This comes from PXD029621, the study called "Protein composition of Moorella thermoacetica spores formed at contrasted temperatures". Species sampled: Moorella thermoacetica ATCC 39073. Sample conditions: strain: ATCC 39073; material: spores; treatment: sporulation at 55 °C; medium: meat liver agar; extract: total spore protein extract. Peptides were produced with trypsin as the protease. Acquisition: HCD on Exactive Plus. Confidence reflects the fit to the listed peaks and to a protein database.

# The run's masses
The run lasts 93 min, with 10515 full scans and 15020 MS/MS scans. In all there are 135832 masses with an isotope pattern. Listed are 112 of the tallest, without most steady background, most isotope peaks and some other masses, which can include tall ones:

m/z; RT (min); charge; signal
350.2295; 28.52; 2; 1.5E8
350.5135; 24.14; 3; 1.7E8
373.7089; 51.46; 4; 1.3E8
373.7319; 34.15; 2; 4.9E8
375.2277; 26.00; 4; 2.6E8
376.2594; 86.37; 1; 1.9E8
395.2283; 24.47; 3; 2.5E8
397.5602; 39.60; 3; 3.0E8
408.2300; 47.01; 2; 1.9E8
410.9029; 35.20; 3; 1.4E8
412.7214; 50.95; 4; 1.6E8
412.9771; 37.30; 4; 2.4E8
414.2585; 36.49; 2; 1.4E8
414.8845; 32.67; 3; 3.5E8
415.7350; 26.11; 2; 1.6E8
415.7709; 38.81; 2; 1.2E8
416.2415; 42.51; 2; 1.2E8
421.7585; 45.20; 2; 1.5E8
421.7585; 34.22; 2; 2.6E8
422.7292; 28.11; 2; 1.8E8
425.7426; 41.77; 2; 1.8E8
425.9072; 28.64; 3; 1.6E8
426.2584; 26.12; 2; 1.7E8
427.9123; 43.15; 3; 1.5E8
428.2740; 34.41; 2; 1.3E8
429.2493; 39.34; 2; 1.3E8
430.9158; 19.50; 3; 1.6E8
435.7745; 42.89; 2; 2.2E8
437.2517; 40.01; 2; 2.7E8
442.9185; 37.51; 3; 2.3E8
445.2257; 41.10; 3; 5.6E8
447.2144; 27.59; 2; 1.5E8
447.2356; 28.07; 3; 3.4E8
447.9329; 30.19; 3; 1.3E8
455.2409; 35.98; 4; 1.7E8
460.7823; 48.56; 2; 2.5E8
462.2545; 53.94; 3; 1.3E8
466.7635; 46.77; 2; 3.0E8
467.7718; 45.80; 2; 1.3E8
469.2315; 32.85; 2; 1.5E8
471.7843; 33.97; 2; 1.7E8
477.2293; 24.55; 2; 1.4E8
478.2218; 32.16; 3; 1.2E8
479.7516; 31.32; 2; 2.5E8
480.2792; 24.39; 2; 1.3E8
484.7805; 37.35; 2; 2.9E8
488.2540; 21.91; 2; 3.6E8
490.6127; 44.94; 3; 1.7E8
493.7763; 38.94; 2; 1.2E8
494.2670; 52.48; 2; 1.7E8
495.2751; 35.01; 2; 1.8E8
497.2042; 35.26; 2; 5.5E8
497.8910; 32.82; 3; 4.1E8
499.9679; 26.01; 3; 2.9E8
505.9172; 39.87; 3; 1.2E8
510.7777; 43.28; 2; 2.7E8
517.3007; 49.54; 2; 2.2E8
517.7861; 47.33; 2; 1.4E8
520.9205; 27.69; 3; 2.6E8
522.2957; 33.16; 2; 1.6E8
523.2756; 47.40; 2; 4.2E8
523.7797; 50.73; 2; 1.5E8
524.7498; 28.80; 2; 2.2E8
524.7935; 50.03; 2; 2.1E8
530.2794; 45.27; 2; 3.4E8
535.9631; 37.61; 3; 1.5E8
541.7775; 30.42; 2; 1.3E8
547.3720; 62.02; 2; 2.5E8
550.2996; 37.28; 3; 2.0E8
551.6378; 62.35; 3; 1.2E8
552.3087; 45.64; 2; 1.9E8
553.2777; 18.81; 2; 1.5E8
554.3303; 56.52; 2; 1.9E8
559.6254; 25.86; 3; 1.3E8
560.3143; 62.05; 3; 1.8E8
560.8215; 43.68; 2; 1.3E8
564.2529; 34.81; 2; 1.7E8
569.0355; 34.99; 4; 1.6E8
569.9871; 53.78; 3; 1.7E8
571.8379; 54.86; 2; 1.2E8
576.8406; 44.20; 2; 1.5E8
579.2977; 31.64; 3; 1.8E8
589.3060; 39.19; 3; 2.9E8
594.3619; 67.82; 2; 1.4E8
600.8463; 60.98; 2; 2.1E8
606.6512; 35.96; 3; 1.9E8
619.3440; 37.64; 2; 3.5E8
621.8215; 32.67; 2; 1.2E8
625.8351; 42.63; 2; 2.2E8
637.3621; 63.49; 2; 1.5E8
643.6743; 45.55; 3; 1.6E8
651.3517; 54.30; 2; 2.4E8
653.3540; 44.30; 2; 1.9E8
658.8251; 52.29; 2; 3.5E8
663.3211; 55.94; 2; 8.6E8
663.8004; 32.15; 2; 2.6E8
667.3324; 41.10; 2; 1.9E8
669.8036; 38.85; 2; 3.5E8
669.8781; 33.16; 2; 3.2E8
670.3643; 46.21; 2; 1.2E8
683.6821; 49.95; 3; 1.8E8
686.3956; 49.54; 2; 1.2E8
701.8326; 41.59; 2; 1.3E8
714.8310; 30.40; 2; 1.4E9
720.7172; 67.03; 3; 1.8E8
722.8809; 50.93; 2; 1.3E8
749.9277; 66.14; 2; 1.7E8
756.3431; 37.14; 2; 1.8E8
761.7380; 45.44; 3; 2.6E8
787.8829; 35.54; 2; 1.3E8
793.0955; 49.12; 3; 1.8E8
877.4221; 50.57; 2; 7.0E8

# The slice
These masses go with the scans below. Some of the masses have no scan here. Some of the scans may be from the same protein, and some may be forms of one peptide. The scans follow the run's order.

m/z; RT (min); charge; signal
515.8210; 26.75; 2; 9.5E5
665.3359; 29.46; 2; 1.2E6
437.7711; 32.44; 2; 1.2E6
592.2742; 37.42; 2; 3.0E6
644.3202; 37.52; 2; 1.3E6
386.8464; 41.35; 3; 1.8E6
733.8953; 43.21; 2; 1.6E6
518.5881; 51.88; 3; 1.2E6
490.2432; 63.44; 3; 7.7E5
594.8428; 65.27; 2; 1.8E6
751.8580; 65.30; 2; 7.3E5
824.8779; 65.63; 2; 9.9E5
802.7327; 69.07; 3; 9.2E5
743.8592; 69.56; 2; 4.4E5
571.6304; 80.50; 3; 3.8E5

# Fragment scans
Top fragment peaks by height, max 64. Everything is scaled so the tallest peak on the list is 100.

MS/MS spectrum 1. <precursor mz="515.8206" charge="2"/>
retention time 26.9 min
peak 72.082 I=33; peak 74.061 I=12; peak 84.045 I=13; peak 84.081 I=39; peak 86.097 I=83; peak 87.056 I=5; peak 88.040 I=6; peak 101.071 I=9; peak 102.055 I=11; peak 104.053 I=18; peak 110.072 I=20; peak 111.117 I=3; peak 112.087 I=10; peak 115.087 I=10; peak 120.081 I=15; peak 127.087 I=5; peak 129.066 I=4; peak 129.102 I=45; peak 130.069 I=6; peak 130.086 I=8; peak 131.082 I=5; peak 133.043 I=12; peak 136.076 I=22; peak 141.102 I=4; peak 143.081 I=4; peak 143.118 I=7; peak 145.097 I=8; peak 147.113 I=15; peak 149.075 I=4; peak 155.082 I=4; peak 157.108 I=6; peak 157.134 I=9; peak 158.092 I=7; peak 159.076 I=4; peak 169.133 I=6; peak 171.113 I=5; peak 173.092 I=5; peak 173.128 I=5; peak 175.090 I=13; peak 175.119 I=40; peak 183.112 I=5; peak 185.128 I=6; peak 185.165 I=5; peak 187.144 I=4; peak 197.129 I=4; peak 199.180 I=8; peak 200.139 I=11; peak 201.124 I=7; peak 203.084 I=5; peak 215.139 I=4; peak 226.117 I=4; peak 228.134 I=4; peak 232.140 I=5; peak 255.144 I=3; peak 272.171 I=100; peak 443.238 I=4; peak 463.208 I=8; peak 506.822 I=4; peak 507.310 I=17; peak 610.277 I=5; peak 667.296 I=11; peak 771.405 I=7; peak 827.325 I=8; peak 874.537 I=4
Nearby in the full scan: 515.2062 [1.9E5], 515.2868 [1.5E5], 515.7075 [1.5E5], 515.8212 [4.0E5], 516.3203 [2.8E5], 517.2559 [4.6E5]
Assignment: RVLVISTSR - about even, 55%
Protein: Asp23/Gls24 family envelope stress response protein (Moth_1186, Q2RJ89), if the peptide is right
Annotated peaks:
72.082,imm. V
74.061,imm. T
86.097,imm. L/I
112.087,imm. R-NH3
157.108,y1-H2O
158.092,y1-NH3
175.119,y1
506.822,precursor-H2O 2+
507.310,precursor-NH3 2+
874.537,y8

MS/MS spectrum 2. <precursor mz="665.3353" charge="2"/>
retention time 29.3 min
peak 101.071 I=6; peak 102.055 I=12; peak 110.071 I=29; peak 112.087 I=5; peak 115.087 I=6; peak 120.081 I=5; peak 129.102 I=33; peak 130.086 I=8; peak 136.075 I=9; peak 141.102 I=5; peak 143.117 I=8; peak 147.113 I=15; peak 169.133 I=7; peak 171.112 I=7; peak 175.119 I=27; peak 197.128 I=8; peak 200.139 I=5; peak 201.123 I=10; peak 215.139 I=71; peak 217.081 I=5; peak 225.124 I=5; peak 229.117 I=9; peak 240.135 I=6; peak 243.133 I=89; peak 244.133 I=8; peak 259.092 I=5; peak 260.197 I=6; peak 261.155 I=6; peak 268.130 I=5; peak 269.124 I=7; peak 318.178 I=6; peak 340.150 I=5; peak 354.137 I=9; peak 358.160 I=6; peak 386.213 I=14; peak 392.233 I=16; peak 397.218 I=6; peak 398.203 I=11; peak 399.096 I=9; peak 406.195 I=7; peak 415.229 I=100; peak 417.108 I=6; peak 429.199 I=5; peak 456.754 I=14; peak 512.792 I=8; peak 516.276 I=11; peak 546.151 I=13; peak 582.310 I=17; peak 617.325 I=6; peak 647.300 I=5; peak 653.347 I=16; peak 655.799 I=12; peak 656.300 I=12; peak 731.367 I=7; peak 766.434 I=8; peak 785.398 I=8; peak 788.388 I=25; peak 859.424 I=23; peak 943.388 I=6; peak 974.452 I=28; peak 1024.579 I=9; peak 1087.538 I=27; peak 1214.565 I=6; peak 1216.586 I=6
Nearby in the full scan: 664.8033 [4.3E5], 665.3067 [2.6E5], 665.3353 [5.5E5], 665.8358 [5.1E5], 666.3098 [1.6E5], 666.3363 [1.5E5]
Assignment: IELDAGNTTPGNK - almost certain, 99%
Protein: Amylo-alpha-1,6-glucosidase (Moth_1366, Q2RIR0)
Annotated peaks:
102.055,imm. E
129.102,y1-H2O
130.086,y1-NH3
147.113,y1
201.123,internal LD-CO
215.139,a2
225.124,b2-H2O
229.117,internal LD
243.133,b2
261.155,y2
269.124,internal PGN
318.178,y3
340.150,internal ELD-H2O
358.160,internal ELD
397.218,y4-H2O
398.203,y4-NH3
415.229,y4
429.199,internal ELDA
516.276,y5
617.325,y6
731.367,y7
788.388,y8
859.424,y9
974.452,y10
1087.538,y11
1216.586,y12

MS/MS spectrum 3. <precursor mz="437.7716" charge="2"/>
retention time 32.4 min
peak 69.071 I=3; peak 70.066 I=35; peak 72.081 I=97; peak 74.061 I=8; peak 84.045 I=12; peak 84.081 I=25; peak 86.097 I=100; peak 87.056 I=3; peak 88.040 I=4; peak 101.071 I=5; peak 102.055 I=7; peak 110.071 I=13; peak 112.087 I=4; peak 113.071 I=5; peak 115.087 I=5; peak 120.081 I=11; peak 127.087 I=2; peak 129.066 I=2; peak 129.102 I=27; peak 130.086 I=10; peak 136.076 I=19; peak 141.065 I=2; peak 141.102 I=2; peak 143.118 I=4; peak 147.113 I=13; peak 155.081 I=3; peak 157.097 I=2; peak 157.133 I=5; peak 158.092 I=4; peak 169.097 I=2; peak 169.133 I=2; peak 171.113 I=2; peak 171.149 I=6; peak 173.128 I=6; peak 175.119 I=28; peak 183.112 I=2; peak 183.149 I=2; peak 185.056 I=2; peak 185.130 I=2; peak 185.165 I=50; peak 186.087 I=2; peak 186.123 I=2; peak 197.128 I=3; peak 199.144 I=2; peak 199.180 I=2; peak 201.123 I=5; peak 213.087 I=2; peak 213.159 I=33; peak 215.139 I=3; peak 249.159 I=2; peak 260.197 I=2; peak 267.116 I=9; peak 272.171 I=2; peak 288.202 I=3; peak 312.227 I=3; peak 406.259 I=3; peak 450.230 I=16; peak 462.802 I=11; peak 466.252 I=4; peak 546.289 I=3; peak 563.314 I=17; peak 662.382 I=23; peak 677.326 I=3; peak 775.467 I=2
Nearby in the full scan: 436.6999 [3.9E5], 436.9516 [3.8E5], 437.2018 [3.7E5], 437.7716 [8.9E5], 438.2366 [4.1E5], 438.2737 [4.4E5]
Assignment: VLVISTSR - almost certain, 99%
Protein: Asp23/Gls24 family envelope stress response protein (Moth_1186, Q2RJ89)
Annotated peaks:
72.081,imm. V
74.061,imm. T
86.097,imm. L/I
112.087,imm. R-NH3
158.092,y1-NH3
173.128,internal IS-CO
175.119,y1
183.112,internal IS-H2O
185.165,a2
201.123,internal IS
213.159,b2
312.227,b3
450.230,y4
546.289,y5-NH3
563.314,y5
662.382,y6
775.467,y7

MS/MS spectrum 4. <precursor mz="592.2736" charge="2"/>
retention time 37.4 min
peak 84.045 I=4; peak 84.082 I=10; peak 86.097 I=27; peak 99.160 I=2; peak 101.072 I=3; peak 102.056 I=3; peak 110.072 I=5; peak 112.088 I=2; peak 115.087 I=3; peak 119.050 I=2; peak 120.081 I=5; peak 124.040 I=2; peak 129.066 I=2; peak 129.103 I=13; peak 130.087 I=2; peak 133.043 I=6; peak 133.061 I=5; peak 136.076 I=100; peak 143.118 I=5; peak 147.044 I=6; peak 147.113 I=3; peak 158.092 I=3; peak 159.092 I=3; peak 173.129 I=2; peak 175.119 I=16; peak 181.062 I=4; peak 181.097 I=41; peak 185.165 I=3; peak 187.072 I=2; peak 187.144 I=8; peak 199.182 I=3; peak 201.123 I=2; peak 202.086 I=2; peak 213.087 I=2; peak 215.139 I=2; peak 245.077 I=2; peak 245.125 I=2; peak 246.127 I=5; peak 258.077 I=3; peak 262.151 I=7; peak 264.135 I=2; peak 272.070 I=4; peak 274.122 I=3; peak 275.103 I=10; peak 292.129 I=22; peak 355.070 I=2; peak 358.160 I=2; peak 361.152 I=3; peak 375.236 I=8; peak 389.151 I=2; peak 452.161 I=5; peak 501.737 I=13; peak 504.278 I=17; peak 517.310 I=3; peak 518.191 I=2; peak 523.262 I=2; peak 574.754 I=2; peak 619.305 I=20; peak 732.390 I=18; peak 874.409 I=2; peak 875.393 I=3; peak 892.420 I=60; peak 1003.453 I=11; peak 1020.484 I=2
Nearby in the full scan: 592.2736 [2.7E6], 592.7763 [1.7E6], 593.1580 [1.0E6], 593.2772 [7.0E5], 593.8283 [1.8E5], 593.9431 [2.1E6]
Assignment: YQC(+57.02)LDELSR - almost certain, 99%
Protein: Amylo-alpha-1,6-glucosidase (Moth_1366, Q2RIR0)
Annotated peaks:
84.045,imm. E-H2O
86.097,imm. L/I
101.072,imm. Q
102.056,imm. E
112.088,imm. R-NH3
133.043,imm. C(cam)
136.076,imm. Y
158.092,y1-NH3
173.129,internal LS-CO
175.119,y1
201.123,internal LS
245.077,internal DE
245.125,y2-NH3
262.151,y2
264.135,a2
274.122,b2-H2O
275.103,b2-NH3
292.129,b2
358.160,internal LDE
375.236,y3
389.151,internal C(+57.02)LD
452.161,b3
501.737,y8-H2O 2+
504.278,y4
518.191,internal C(+57.02)LDE
619.305,y5
732.390,y6
874.409,y7-H2O
875.393,y7-NH3
892.420,y7
1003.453,y8-NH3
1020.484,y8

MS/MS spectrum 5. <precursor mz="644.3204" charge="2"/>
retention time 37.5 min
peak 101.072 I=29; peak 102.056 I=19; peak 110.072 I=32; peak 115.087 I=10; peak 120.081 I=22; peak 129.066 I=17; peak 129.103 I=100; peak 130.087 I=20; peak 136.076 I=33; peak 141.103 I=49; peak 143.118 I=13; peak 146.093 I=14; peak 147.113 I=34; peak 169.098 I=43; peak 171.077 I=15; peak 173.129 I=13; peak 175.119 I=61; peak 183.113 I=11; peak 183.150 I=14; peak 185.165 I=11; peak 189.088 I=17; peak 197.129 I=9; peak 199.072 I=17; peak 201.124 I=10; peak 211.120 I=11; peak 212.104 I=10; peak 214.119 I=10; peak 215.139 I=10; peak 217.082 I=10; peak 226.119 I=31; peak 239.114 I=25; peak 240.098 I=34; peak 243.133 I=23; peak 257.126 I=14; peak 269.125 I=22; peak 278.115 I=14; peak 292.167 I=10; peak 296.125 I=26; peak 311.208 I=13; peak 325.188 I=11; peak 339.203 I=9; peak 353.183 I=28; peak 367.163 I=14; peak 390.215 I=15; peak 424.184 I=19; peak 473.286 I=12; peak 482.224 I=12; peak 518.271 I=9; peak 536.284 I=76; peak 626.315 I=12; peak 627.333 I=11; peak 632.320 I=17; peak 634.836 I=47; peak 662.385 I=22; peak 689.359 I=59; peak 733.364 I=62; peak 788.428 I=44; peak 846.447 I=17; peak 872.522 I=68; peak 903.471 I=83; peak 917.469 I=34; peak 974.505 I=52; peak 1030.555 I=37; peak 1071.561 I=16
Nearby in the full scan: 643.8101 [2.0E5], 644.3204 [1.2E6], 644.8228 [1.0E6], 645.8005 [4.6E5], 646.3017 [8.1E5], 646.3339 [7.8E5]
Assignment: ESPAGLTNQGWK - almost certain, 99%
Protein: Amylo-alpha-1,6-glucosidase (Moth_1366, Q2RIR0)
Annotated peaks:
101.072,imm. Q
102.056,a1
129.103,y1-H2O
130.087,y1-NH3
147.113,y1
189.088,a2
199.072,b2-H2O
217.082,b2
226.119,internal PAG
296.125,b3-H2O
339.203,internal PAGL
367.163,b4-H2O
390.215,y3
424.184,b5-H2O
518.271,y4
536.284,y10 2+
632.320,y5
733.364,y6
846.447,y7
903.471,y8
974.505,y9
1071.561,y10

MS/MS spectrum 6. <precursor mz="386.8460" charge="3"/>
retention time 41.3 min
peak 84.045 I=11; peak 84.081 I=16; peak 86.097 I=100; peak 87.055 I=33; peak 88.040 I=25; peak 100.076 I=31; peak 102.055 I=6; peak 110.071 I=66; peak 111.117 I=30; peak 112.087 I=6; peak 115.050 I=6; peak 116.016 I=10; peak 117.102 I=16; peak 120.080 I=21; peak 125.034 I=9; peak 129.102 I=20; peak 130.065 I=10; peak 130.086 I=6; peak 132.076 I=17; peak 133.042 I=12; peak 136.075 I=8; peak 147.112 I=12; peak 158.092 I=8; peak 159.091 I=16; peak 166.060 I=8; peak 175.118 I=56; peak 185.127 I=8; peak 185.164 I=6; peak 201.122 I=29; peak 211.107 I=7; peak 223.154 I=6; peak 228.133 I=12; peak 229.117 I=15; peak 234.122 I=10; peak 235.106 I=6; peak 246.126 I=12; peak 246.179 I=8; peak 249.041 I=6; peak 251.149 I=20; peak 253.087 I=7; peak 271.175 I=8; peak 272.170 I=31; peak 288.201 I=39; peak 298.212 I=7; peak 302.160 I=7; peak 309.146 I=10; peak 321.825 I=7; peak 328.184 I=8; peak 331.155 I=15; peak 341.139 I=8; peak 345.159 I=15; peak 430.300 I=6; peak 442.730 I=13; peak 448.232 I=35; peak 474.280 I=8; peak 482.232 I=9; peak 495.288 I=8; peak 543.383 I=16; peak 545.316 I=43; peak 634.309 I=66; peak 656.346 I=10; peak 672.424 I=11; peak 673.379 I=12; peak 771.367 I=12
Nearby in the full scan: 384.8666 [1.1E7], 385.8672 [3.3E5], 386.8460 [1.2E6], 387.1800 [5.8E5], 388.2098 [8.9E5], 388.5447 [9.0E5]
Assignment: NC(+57.02)LHWC(+57.02)LR - highly likely, 90%
Protein: Amylo-alpha-1,6-glucosidase (Moth_1366, Q2RIR0)
Annotated peaks:
86.097,imm. L/I
87.055,a1
110.071,imm. H
112.087,imm. R-NH3
133.042,imm. C(cam)
158.092,y1-NH3
159.091,imm. W
175.118,y1
223.154,internal LH-CO
251.149,internal LH
271.175,y2-NH3
288.201,y2
309.146,y4-NH3 2+
442.730,y6 2+
448.232,y3
634.309,y4
771.367,y5

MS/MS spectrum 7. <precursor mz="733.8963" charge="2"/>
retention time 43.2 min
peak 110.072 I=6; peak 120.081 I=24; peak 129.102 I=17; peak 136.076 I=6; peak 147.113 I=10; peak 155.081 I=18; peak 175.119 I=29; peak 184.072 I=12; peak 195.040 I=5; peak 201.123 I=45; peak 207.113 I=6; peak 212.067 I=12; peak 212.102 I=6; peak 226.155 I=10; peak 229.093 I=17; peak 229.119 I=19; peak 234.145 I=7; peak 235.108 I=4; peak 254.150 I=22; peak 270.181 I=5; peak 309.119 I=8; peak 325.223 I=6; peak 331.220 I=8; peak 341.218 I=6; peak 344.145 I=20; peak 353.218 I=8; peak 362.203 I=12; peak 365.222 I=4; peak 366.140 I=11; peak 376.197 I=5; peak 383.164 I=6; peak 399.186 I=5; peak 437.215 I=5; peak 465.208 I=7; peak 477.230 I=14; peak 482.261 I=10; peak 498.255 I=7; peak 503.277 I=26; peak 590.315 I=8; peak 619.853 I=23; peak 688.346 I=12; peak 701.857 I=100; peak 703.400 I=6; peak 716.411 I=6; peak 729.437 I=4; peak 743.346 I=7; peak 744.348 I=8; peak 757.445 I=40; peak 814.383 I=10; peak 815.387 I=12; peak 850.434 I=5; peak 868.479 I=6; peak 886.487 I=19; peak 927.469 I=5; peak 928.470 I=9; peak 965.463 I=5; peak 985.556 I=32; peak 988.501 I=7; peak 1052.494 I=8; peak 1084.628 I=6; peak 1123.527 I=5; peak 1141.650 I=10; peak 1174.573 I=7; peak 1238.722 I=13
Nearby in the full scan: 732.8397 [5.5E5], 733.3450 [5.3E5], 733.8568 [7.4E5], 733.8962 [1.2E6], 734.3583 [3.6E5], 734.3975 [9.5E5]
Assignment: NNPGVVEPATEVLK - almost certain, 99%
Protein: Amylo-alpha-1,6-glucosidase (Moth_1366, Q2RIR0)
Annotated peaks:
129.102,y1-H2O
147.113,y1
212.067,b2-NH3
229.093,b2
254.150,internal PGV
309.119,b3-NH3
353.218,internal PGVV
366.140,b4-NH3
383.164,b4
399.186,internal EPAT
465.208,b5-NH3
482.261,internal PGVVE
498.255,internal PATEV
619.853,y12 2+
757.445,y7
868.479,y8-H2O
886.487,y8
985.556,y9
1084.628,y10
1141.650,y11

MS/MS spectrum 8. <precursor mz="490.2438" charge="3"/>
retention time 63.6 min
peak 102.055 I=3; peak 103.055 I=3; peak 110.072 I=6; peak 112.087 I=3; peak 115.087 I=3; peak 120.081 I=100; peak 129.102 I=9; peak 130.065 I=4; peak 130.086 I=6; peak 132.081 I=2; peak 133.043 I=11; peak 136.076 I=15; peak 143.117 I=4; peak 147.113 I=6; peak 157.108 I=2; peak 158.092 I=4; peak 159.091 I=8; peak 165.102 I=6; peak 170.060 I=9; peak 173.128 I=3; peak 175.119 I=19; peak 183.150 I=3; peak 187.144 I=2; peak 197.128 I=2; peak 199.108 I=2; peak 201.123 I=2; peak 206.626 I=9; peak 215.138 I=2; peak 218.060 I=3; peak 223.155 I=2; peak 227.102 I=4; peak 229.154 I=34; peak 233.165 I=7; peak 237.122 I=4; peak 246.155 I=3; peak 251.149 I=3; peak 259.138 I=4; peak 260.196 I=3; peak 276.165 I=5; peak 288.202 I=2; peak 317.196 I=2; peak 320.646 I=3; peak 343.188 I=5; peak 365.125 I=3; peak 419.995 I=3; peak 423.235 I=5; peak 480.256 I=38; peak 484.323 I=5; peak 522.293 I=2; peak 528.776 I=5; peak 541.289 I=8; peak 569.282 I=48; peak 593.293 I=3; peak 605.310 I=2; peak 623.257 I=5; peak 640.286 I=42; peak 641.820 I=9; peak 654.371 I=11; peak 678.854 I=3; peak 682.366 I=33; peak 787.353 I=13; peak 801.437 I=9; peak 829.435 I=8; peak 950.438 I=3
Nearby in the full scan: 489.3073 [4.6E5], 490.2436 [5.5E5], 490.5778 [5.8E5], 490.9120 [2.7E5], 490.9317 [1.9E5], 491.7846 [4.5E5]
Assignment: RWPELFC(+57.02)GFTR - almost certain, 99%
Protein: Amylo-alpha-1,6-glucosidase (Moth_1366, Q2RIR0)
Annotated peaks:
102.055,imm. E
112.087,imm. R-NH3
120.081,imm. F
133.043,imm. C(cam)
157.108,y1-H2O
158.092,y1-NH3
159.091,imm. W
175.119,y1
199.108,internal PE-CO
218.060,internal C(+57.02)G
227.102,internal PE
259.138,y2-NH3
276.165,y2
320.646,y5 2+
343.188,b2
365.125,internal FC(+57.02)G
423.235,y3
480.256,y4
541.289,a4
569.282,b4
623.257,y5-NH3
640.286,y5
654.371,a5
682.366,b5
787.353,y6
801.437,a6
829.435,b6

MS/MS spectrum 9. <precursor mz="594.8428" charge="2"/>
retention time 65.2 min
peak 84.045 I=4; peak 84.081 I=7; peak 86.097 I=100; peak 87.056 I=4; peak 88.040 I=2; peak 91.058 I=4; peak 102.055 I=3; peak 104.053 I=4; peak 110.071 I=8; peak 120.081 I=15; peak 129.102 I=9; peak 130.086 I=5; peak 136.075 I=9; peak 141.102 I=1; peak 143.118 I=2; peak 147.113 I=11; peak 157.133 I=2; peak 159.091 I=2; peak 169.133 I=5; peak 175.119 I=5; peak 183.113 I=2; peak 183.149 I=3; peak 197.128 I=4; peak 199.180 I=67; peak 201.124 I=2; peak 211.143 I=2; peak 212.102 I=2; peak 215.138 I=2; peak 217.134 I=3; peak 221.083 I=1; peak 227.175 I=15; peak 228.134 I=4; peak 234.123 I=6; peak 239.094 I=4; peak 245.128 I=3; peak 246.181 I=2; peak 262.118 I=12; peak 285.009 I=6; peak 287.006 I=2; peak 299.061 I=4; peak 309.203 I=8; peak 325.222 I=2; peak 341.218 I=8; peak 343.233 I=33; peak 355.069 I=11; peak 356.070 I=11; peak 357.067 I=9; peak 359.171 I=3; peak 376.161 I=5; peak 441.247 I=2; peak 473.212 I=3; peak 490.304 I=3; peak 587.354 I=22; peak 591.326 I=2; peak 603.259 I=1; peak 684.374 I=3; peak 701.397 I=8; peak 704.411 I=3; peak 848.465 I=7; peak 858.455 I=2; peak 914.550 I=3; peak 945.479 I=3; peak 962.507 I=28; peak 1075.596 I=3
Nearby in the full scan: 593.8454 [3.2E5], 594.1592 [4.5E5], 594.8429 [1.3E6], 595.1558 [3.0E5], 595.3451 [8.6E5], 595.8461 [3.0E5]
Assignment: LINFNPFPVK - almost certain, 99%
Protein: Amylo-alpha-1,6-glucosidase (Moth_1366, Q2RIR0)
Annotated peaks:
84.081,imm. K-NH3
86.097,imm. L/I
87.056,imm. N
120.081,imm. F
129.102,y1-H2O
130.086,y1-NH3
147.113,y1
169.133,internal PV-CO
197.128,internal PV
199.180,a2
212.102,internal NP
217.134,internal PF-CO
227.175,b2
228.134,internal IN
234.123,internal NF-CO
245.128,internal PF
246.181,y2
262.118,internal NF
325.222,y3-H2O
341.218,b3
343.233,y3
359.171,internal FNP
376.161,internal NFN
441.247,internal PFPV
473.212,internal NFNP
490.304,y4
587.354,y5
684.374,y6-NH3
701.397,y6
848.465,y7
945.479,y8-NH3
962.507,y8
1075.596,y9

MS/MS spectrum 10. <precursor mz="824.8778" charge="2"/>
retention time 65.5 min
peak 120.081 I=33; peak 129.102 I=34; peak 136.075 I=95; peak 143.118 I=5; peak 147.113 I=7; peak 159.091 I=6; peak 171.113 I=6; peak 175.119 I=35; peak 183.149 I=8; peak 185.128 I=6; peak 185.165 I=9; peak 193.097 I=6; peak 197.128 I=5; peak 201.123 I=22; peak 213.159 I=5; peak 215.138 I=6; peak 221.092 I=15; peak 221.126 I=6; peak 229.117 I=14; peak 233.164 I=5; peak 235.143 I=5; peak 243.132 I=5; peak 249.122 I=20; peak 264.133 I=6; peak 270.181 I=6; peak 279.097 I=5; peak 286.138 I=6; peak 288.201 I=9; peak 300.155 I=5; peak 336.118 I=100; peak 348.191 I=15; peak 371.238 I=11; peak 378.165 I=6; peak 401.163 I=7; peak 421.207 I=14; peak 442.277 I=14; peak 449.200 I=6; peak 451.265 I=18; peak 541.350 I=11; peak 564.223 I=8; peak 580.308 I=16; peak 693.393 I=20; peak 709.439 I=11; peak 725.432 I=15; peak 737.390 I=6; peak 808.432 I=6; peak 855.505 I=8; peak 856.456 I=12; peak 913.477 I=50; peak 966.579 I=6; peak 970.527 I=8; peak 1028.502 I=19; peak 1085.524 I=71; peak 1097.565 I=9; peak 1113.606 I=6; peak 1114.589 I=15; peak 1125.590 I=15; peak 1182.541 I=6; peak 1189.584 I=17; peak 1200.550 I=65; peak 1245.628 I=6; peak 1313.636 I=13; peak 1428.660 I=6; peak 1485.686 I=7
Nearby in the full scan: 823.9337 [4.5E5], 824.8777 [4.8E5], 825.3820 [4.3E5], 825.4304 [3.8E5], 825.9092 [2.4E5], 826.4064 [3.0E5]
Assignment: YGDLDGDGYLEYLR - almost certain, 99%
Protein: Amylo-alpha-1,6-glucosidase (Moth_1366, Q2RIR0)
Annotated peaks:
136.075,imm. Y
175.119,y1
193.097,a2
201.123,internal DL-CO
215.138,internal LE-CO
221.092,b2
229.117,internal DL
243.132,internal LE
286.138,internal GDL
288.201,y2
336.118,b3
401.163,internal GDLD
421.207,a4
449.200,b4
451.265,y3
564.223,b5
580.308,y4
693.393,y5
856.456,y6
913.477,y7
1028.502,y8
1085.524,y9
1182.541,y10-H2O
1200.550,y10
1313.636,y11
1428.660,y12
1485.686,y13

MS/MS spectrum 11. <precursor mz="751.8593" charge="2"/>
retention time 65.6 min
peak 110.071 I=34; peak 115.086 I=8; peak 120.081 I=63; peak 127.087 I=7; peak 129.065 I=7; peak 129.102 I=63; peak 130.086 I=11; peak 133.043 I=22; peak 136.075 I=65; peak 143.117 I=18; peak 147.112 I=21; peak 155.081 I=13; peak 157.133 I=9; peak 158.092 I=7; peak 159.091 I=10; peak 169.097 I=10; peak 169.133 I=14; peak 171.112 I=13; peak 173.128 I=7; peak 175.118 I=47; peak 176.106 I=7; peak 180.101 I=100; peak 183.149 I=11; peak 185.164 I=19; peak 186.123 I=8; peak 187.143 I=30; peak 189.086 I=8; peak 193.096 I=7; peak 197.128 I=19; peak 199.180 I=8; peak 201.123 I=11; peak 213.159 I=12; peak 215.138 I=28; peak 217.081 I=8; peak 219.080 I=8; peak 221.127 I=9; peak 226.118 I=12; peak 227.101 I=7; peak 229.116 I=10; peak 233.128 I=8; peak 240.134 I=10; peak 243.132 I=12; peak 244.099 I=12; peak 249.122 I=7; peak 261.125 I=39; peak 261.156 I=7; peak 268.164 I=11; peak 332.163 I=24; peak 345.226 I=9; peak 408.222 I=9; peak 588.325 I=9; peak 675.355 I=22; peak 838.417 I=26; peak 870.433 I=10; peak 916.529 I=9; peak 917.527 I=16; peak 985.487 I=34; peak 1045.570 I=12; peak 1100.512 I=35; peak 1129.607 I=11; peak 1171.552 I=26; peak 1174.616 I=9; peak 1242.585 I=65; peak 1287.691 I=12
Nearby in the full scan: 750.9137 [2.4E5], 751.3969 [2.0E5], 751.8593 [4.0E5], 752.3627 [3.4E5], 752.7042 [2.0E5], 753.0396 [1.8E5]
Assignment: LM(+15.99)AADFYSGWGIR - almost certain, 99%
Protein: Amylo-alpha-1,6-glucosidase (Moth_1366, Q2RIR0)
Annotated peaks:
120.081,imm. F
136.075,imm. Y
143.117,internal GI-CO
158.092,y1-NH3
159.091,imm. W
171.112,internal GI
175.118,y1
197.128,b2-CH4SO
219.080,internal M(+15.99)A
233.128,a2
261.125,b2
268.164,b3-CH4SO
332.163,b3
345.226,y3
588.325,y5
675.355,y6
838.417,y7
985.487,y8
1100.512,y9
1171.552,y10
1242.585,y11

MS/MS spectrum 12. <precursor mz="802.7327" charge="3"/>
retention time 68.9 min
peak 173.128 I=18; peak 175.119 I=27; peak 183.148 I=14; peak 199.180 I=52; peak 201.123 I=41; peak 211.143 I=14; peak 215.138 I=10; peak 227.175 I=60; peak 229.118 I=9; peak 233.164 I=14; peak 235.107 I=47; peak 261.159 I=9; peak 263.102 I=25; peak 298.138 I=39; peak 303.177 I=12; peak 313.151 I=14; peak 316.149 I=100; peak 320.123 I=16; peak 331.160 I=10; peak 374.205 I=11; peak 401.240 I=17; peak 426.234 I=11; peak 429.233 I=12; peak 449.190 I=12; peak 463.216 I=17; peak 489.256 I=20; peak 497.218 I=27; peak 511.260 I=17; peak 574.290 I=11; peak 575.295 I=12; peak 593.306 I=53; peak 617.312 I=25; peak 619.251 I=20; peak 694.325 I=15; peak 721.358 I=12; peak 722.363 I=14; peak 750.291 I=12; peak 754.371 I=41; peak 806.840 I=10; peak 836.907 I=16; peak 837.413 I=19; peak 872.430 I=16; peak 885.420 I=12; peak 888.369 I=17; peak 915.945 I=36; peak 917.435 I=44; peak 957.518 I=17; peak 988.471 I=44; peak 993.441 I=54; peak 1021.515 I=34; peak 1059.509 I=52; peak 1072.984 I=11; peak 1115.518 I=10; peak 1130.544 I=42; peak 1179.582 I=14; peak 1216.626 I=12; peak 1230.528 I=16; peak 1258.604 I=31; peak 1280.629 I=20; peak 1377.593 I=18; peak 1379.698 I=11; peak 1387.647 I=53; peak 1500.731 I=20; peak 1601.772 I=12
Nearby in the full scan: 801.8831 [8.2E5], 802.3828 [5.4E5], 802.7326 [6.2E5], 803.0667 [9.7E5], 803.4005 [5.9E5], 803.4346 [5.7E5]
Assignment: ISDLFSAATIEQAAAYHQWQR - almost certain, 99%
Protein: Amylo-alpha-1,6-glucosidase (Moth_1366, Q2RIR0)
Annotated peaks:
173.128,a2
175.119,y1
201.123,b2
215.138,internal TI
229.118,internal DL
233.164,internal LF-CO
235.107,internal FS
261.159,internal LF
298.138,b3-H2O
303.177,y2
316.149,b3
331.160,internal SAAT
401.240,a4
429.233,b4
463.216,internal SDLF
489.256,y3
617.312,y4
694.325,y11 2+
754.371,y5
836.907,y14 2+
837.413,y14 2+ iso1
872.430,y15 2+
915.945,y16 2+
917.435,y6
988.471,y7
1059.509,y8
1130.544,y9
1258.604,y10
1387.647,y11
1500.731,y12
1601.772,y13
Likely co-fragmented peptide: ILVTGTPM(+15.99)ALPYWK [z=2] - b2 227.175, y4 593.306, y8 1021.515, y10 1179.582, y11 1280.629, y12 1379.698

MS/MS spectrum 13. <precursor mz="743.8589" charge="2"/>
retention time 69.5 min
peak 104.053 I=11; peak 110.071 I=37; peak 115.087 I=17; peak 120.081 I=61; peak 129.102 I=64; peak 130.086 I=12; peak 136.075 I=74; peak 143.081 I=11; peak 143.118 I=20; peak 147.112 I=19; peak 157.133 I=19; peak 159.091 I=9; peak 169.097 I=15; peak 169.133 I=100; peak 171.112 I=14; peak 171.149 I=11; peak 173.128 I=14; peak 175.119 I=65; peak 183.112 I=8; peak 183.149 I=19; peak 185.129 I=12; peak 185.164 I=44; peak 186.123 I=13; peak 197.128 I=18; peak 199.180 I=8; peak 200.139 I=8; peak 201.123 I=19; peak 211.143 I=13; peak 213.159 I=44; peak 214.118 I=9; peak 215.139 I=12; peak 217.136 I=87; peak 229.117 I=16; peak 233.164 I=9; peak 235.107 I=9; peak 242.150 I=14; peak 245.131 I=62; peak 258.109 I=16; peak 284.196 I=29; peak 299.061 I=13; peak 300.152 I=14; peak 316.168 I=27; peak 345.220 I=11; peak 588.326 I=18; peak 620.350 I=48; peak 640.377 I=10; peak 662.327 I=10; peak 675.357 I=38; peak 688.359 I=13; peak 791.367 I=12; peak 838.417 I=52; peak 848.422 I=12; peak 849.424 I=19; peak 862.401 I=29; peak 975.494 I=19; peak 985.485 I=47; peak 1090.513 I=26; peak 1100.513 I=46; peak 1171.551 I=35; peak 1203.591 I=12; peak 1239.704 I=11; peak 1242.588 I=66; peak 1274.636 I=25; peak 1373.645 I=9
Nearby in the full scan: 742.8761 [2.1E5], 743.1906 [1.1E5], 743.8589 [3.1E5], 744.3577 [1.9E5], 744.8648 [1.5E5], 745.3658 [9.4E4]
Relative to scan 11, this peptide measures about 16.00 Da lighter. Recurring here: that scan's y3, y5, y6, y7, y8, y9, y10 and y11. Shifted by that mass: that scan's b2 to 245.131, b3 to 316.168.
Assignment: LMAADFYSGWGIR - almost certain, 99%
Protein: Amylo-alpha-1,6-glucosidase (Moth_1366, Q2RIR0)
Annotated peaks:
104.053,imm. M
115.087,internal AA-CO
120.081,imm. F
136.075,imm. Y
143.081,internal AA
143.118,internal GI-CO
159.091,imm. W
171.112,internal GI
175.119,y1
217.136,a2
245.131,b2
258.109,internal AAD
316.168,b3
345.220,y3
588.326,y5
675.357,y6
838.417,y7
985.485,y8
1100.513,y9
1171.551,y10
1242.588,y11

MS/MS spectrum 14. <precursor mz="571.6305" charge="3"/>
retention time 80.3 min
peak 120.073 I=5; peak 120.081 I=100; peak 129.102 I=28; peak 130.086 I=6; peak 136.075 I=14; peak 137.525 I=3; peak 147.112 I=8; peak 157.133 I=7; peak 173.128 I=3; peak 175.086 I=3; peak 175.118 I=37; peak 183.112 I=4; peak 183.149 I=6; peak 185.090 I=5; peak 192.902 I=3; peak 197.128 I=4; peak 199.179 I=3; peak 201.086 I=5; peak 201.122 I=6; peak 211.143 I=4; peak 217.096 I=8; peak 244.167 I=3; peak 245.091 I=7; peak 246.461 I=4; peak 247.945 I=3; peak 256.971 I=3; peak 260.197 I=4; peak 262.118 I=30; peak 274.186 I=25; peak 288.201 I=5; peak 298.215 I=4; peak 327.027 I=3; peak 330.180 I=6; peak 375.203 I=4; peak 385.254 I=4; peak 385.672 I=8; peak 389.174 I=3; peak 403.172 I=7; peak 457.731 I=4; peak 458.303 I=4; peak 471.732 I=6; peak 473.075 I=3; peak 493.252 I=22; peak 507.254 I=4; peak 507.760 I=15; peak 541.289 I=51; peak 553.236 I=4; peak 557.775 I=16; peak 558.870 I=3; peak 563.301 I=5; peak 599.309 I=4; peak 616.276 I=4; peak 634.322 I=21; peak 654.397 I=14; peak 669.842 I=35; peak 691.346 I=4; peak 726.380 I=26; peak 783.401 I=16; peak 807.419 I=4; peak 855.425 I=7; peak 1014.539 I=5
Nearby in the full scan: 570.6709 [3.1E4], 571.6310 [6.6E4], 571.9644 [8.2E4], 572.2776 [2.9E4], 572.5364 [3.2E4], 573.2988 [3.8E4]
Assignment: FNLAADFRDIFEVR - almost certain, 99%
Protein: Amylo-alpha-1,6-glucosidase (Moth_1366, Q2RIR0)
Annotated peaks:
120.081,imm. F
175.118,y1
245.091,b2-NH3
262.118,b2
274.186,y2
375.203,b3
541.289,y8 2+
634.322,y10 2+
669.842,y11 2+
726.380,y12 2+
783.401,y13 2+

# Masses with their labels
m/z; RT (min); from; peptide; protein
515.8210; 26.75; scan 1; RVLVISTSR (uncertain); Asp23/Gls24 family envelope stress response protein (Q2RJ89), if the peptide is right
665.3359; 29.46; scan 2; IELDAGNTTPGNK; Amylo-alpha-1,6-glucosidase (Q2RIR0)
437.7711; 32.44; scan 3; VLVISTSR; Asp23/Gls24 family envelope stress response protein (Q2RJ89)
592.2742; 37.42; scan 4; YQC(+57.02)LDELSR; Amylo-alpha-1,6-glucosidase (Q2RIR0)
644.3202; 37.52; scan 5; ESPAGLTNQGWK; Amylo-alpha-1,6-glucosidase (Q2RIR0)
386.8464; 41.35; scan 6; NC(+57.02)LHWC(+57.02)LR; Amylo-alpha-1,6-glucosidase (Q2RIR0)
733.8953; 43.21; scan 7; NNPGVVEPATEVLK; Amylo-alpha-1,6-glucosidase (Q2RIR0)
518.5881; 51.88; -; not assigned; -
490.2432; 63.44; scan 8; RWPELFC(+57.02)GFTR; Amylo-alpha-1,6-glucosidase (Q2RIR0)
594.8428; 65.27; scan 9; LINFNPFPVK; Amylo-alpha-1,6-glucosidase (Q2RIR0)
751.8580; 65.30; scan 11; LM(+15.99)AADFYSGWGIR; Amylo-alpha-1,6-glucosidase (Q2RIR0)
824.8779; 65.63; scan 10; YGDLDGDGYLEYLR; Amylo-alpha-1,6-glucosidase (Q2RIR0)
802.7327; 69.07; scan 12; ISDLFSAATIEQAAAYHQWQR; Amylo-alpha-1,6-glucosidase (Q2RIR0)
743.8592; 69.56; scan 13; LMAADFYSGWGIR; Amylo-alpha-1,6-glucosidase (Q2RIR0)
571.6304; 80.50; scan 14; FNLAADFRDIFEVR; Amylo-alpha-1,6-glucosidase (Q2RIR0)

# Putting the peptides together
- Scans 2, 4, 5, 6, 7, 8, 9, 10, 11, 12, 13 and 14: 11 peptides of Amylo-alpha-1,6-glucosidase (Moth_1366, Q2RIR0). These scans cover residues 10-23, 120-129, 134-147, 219-252, 401-434, 546-558, 592-600 and 616-626 of its 720 residues.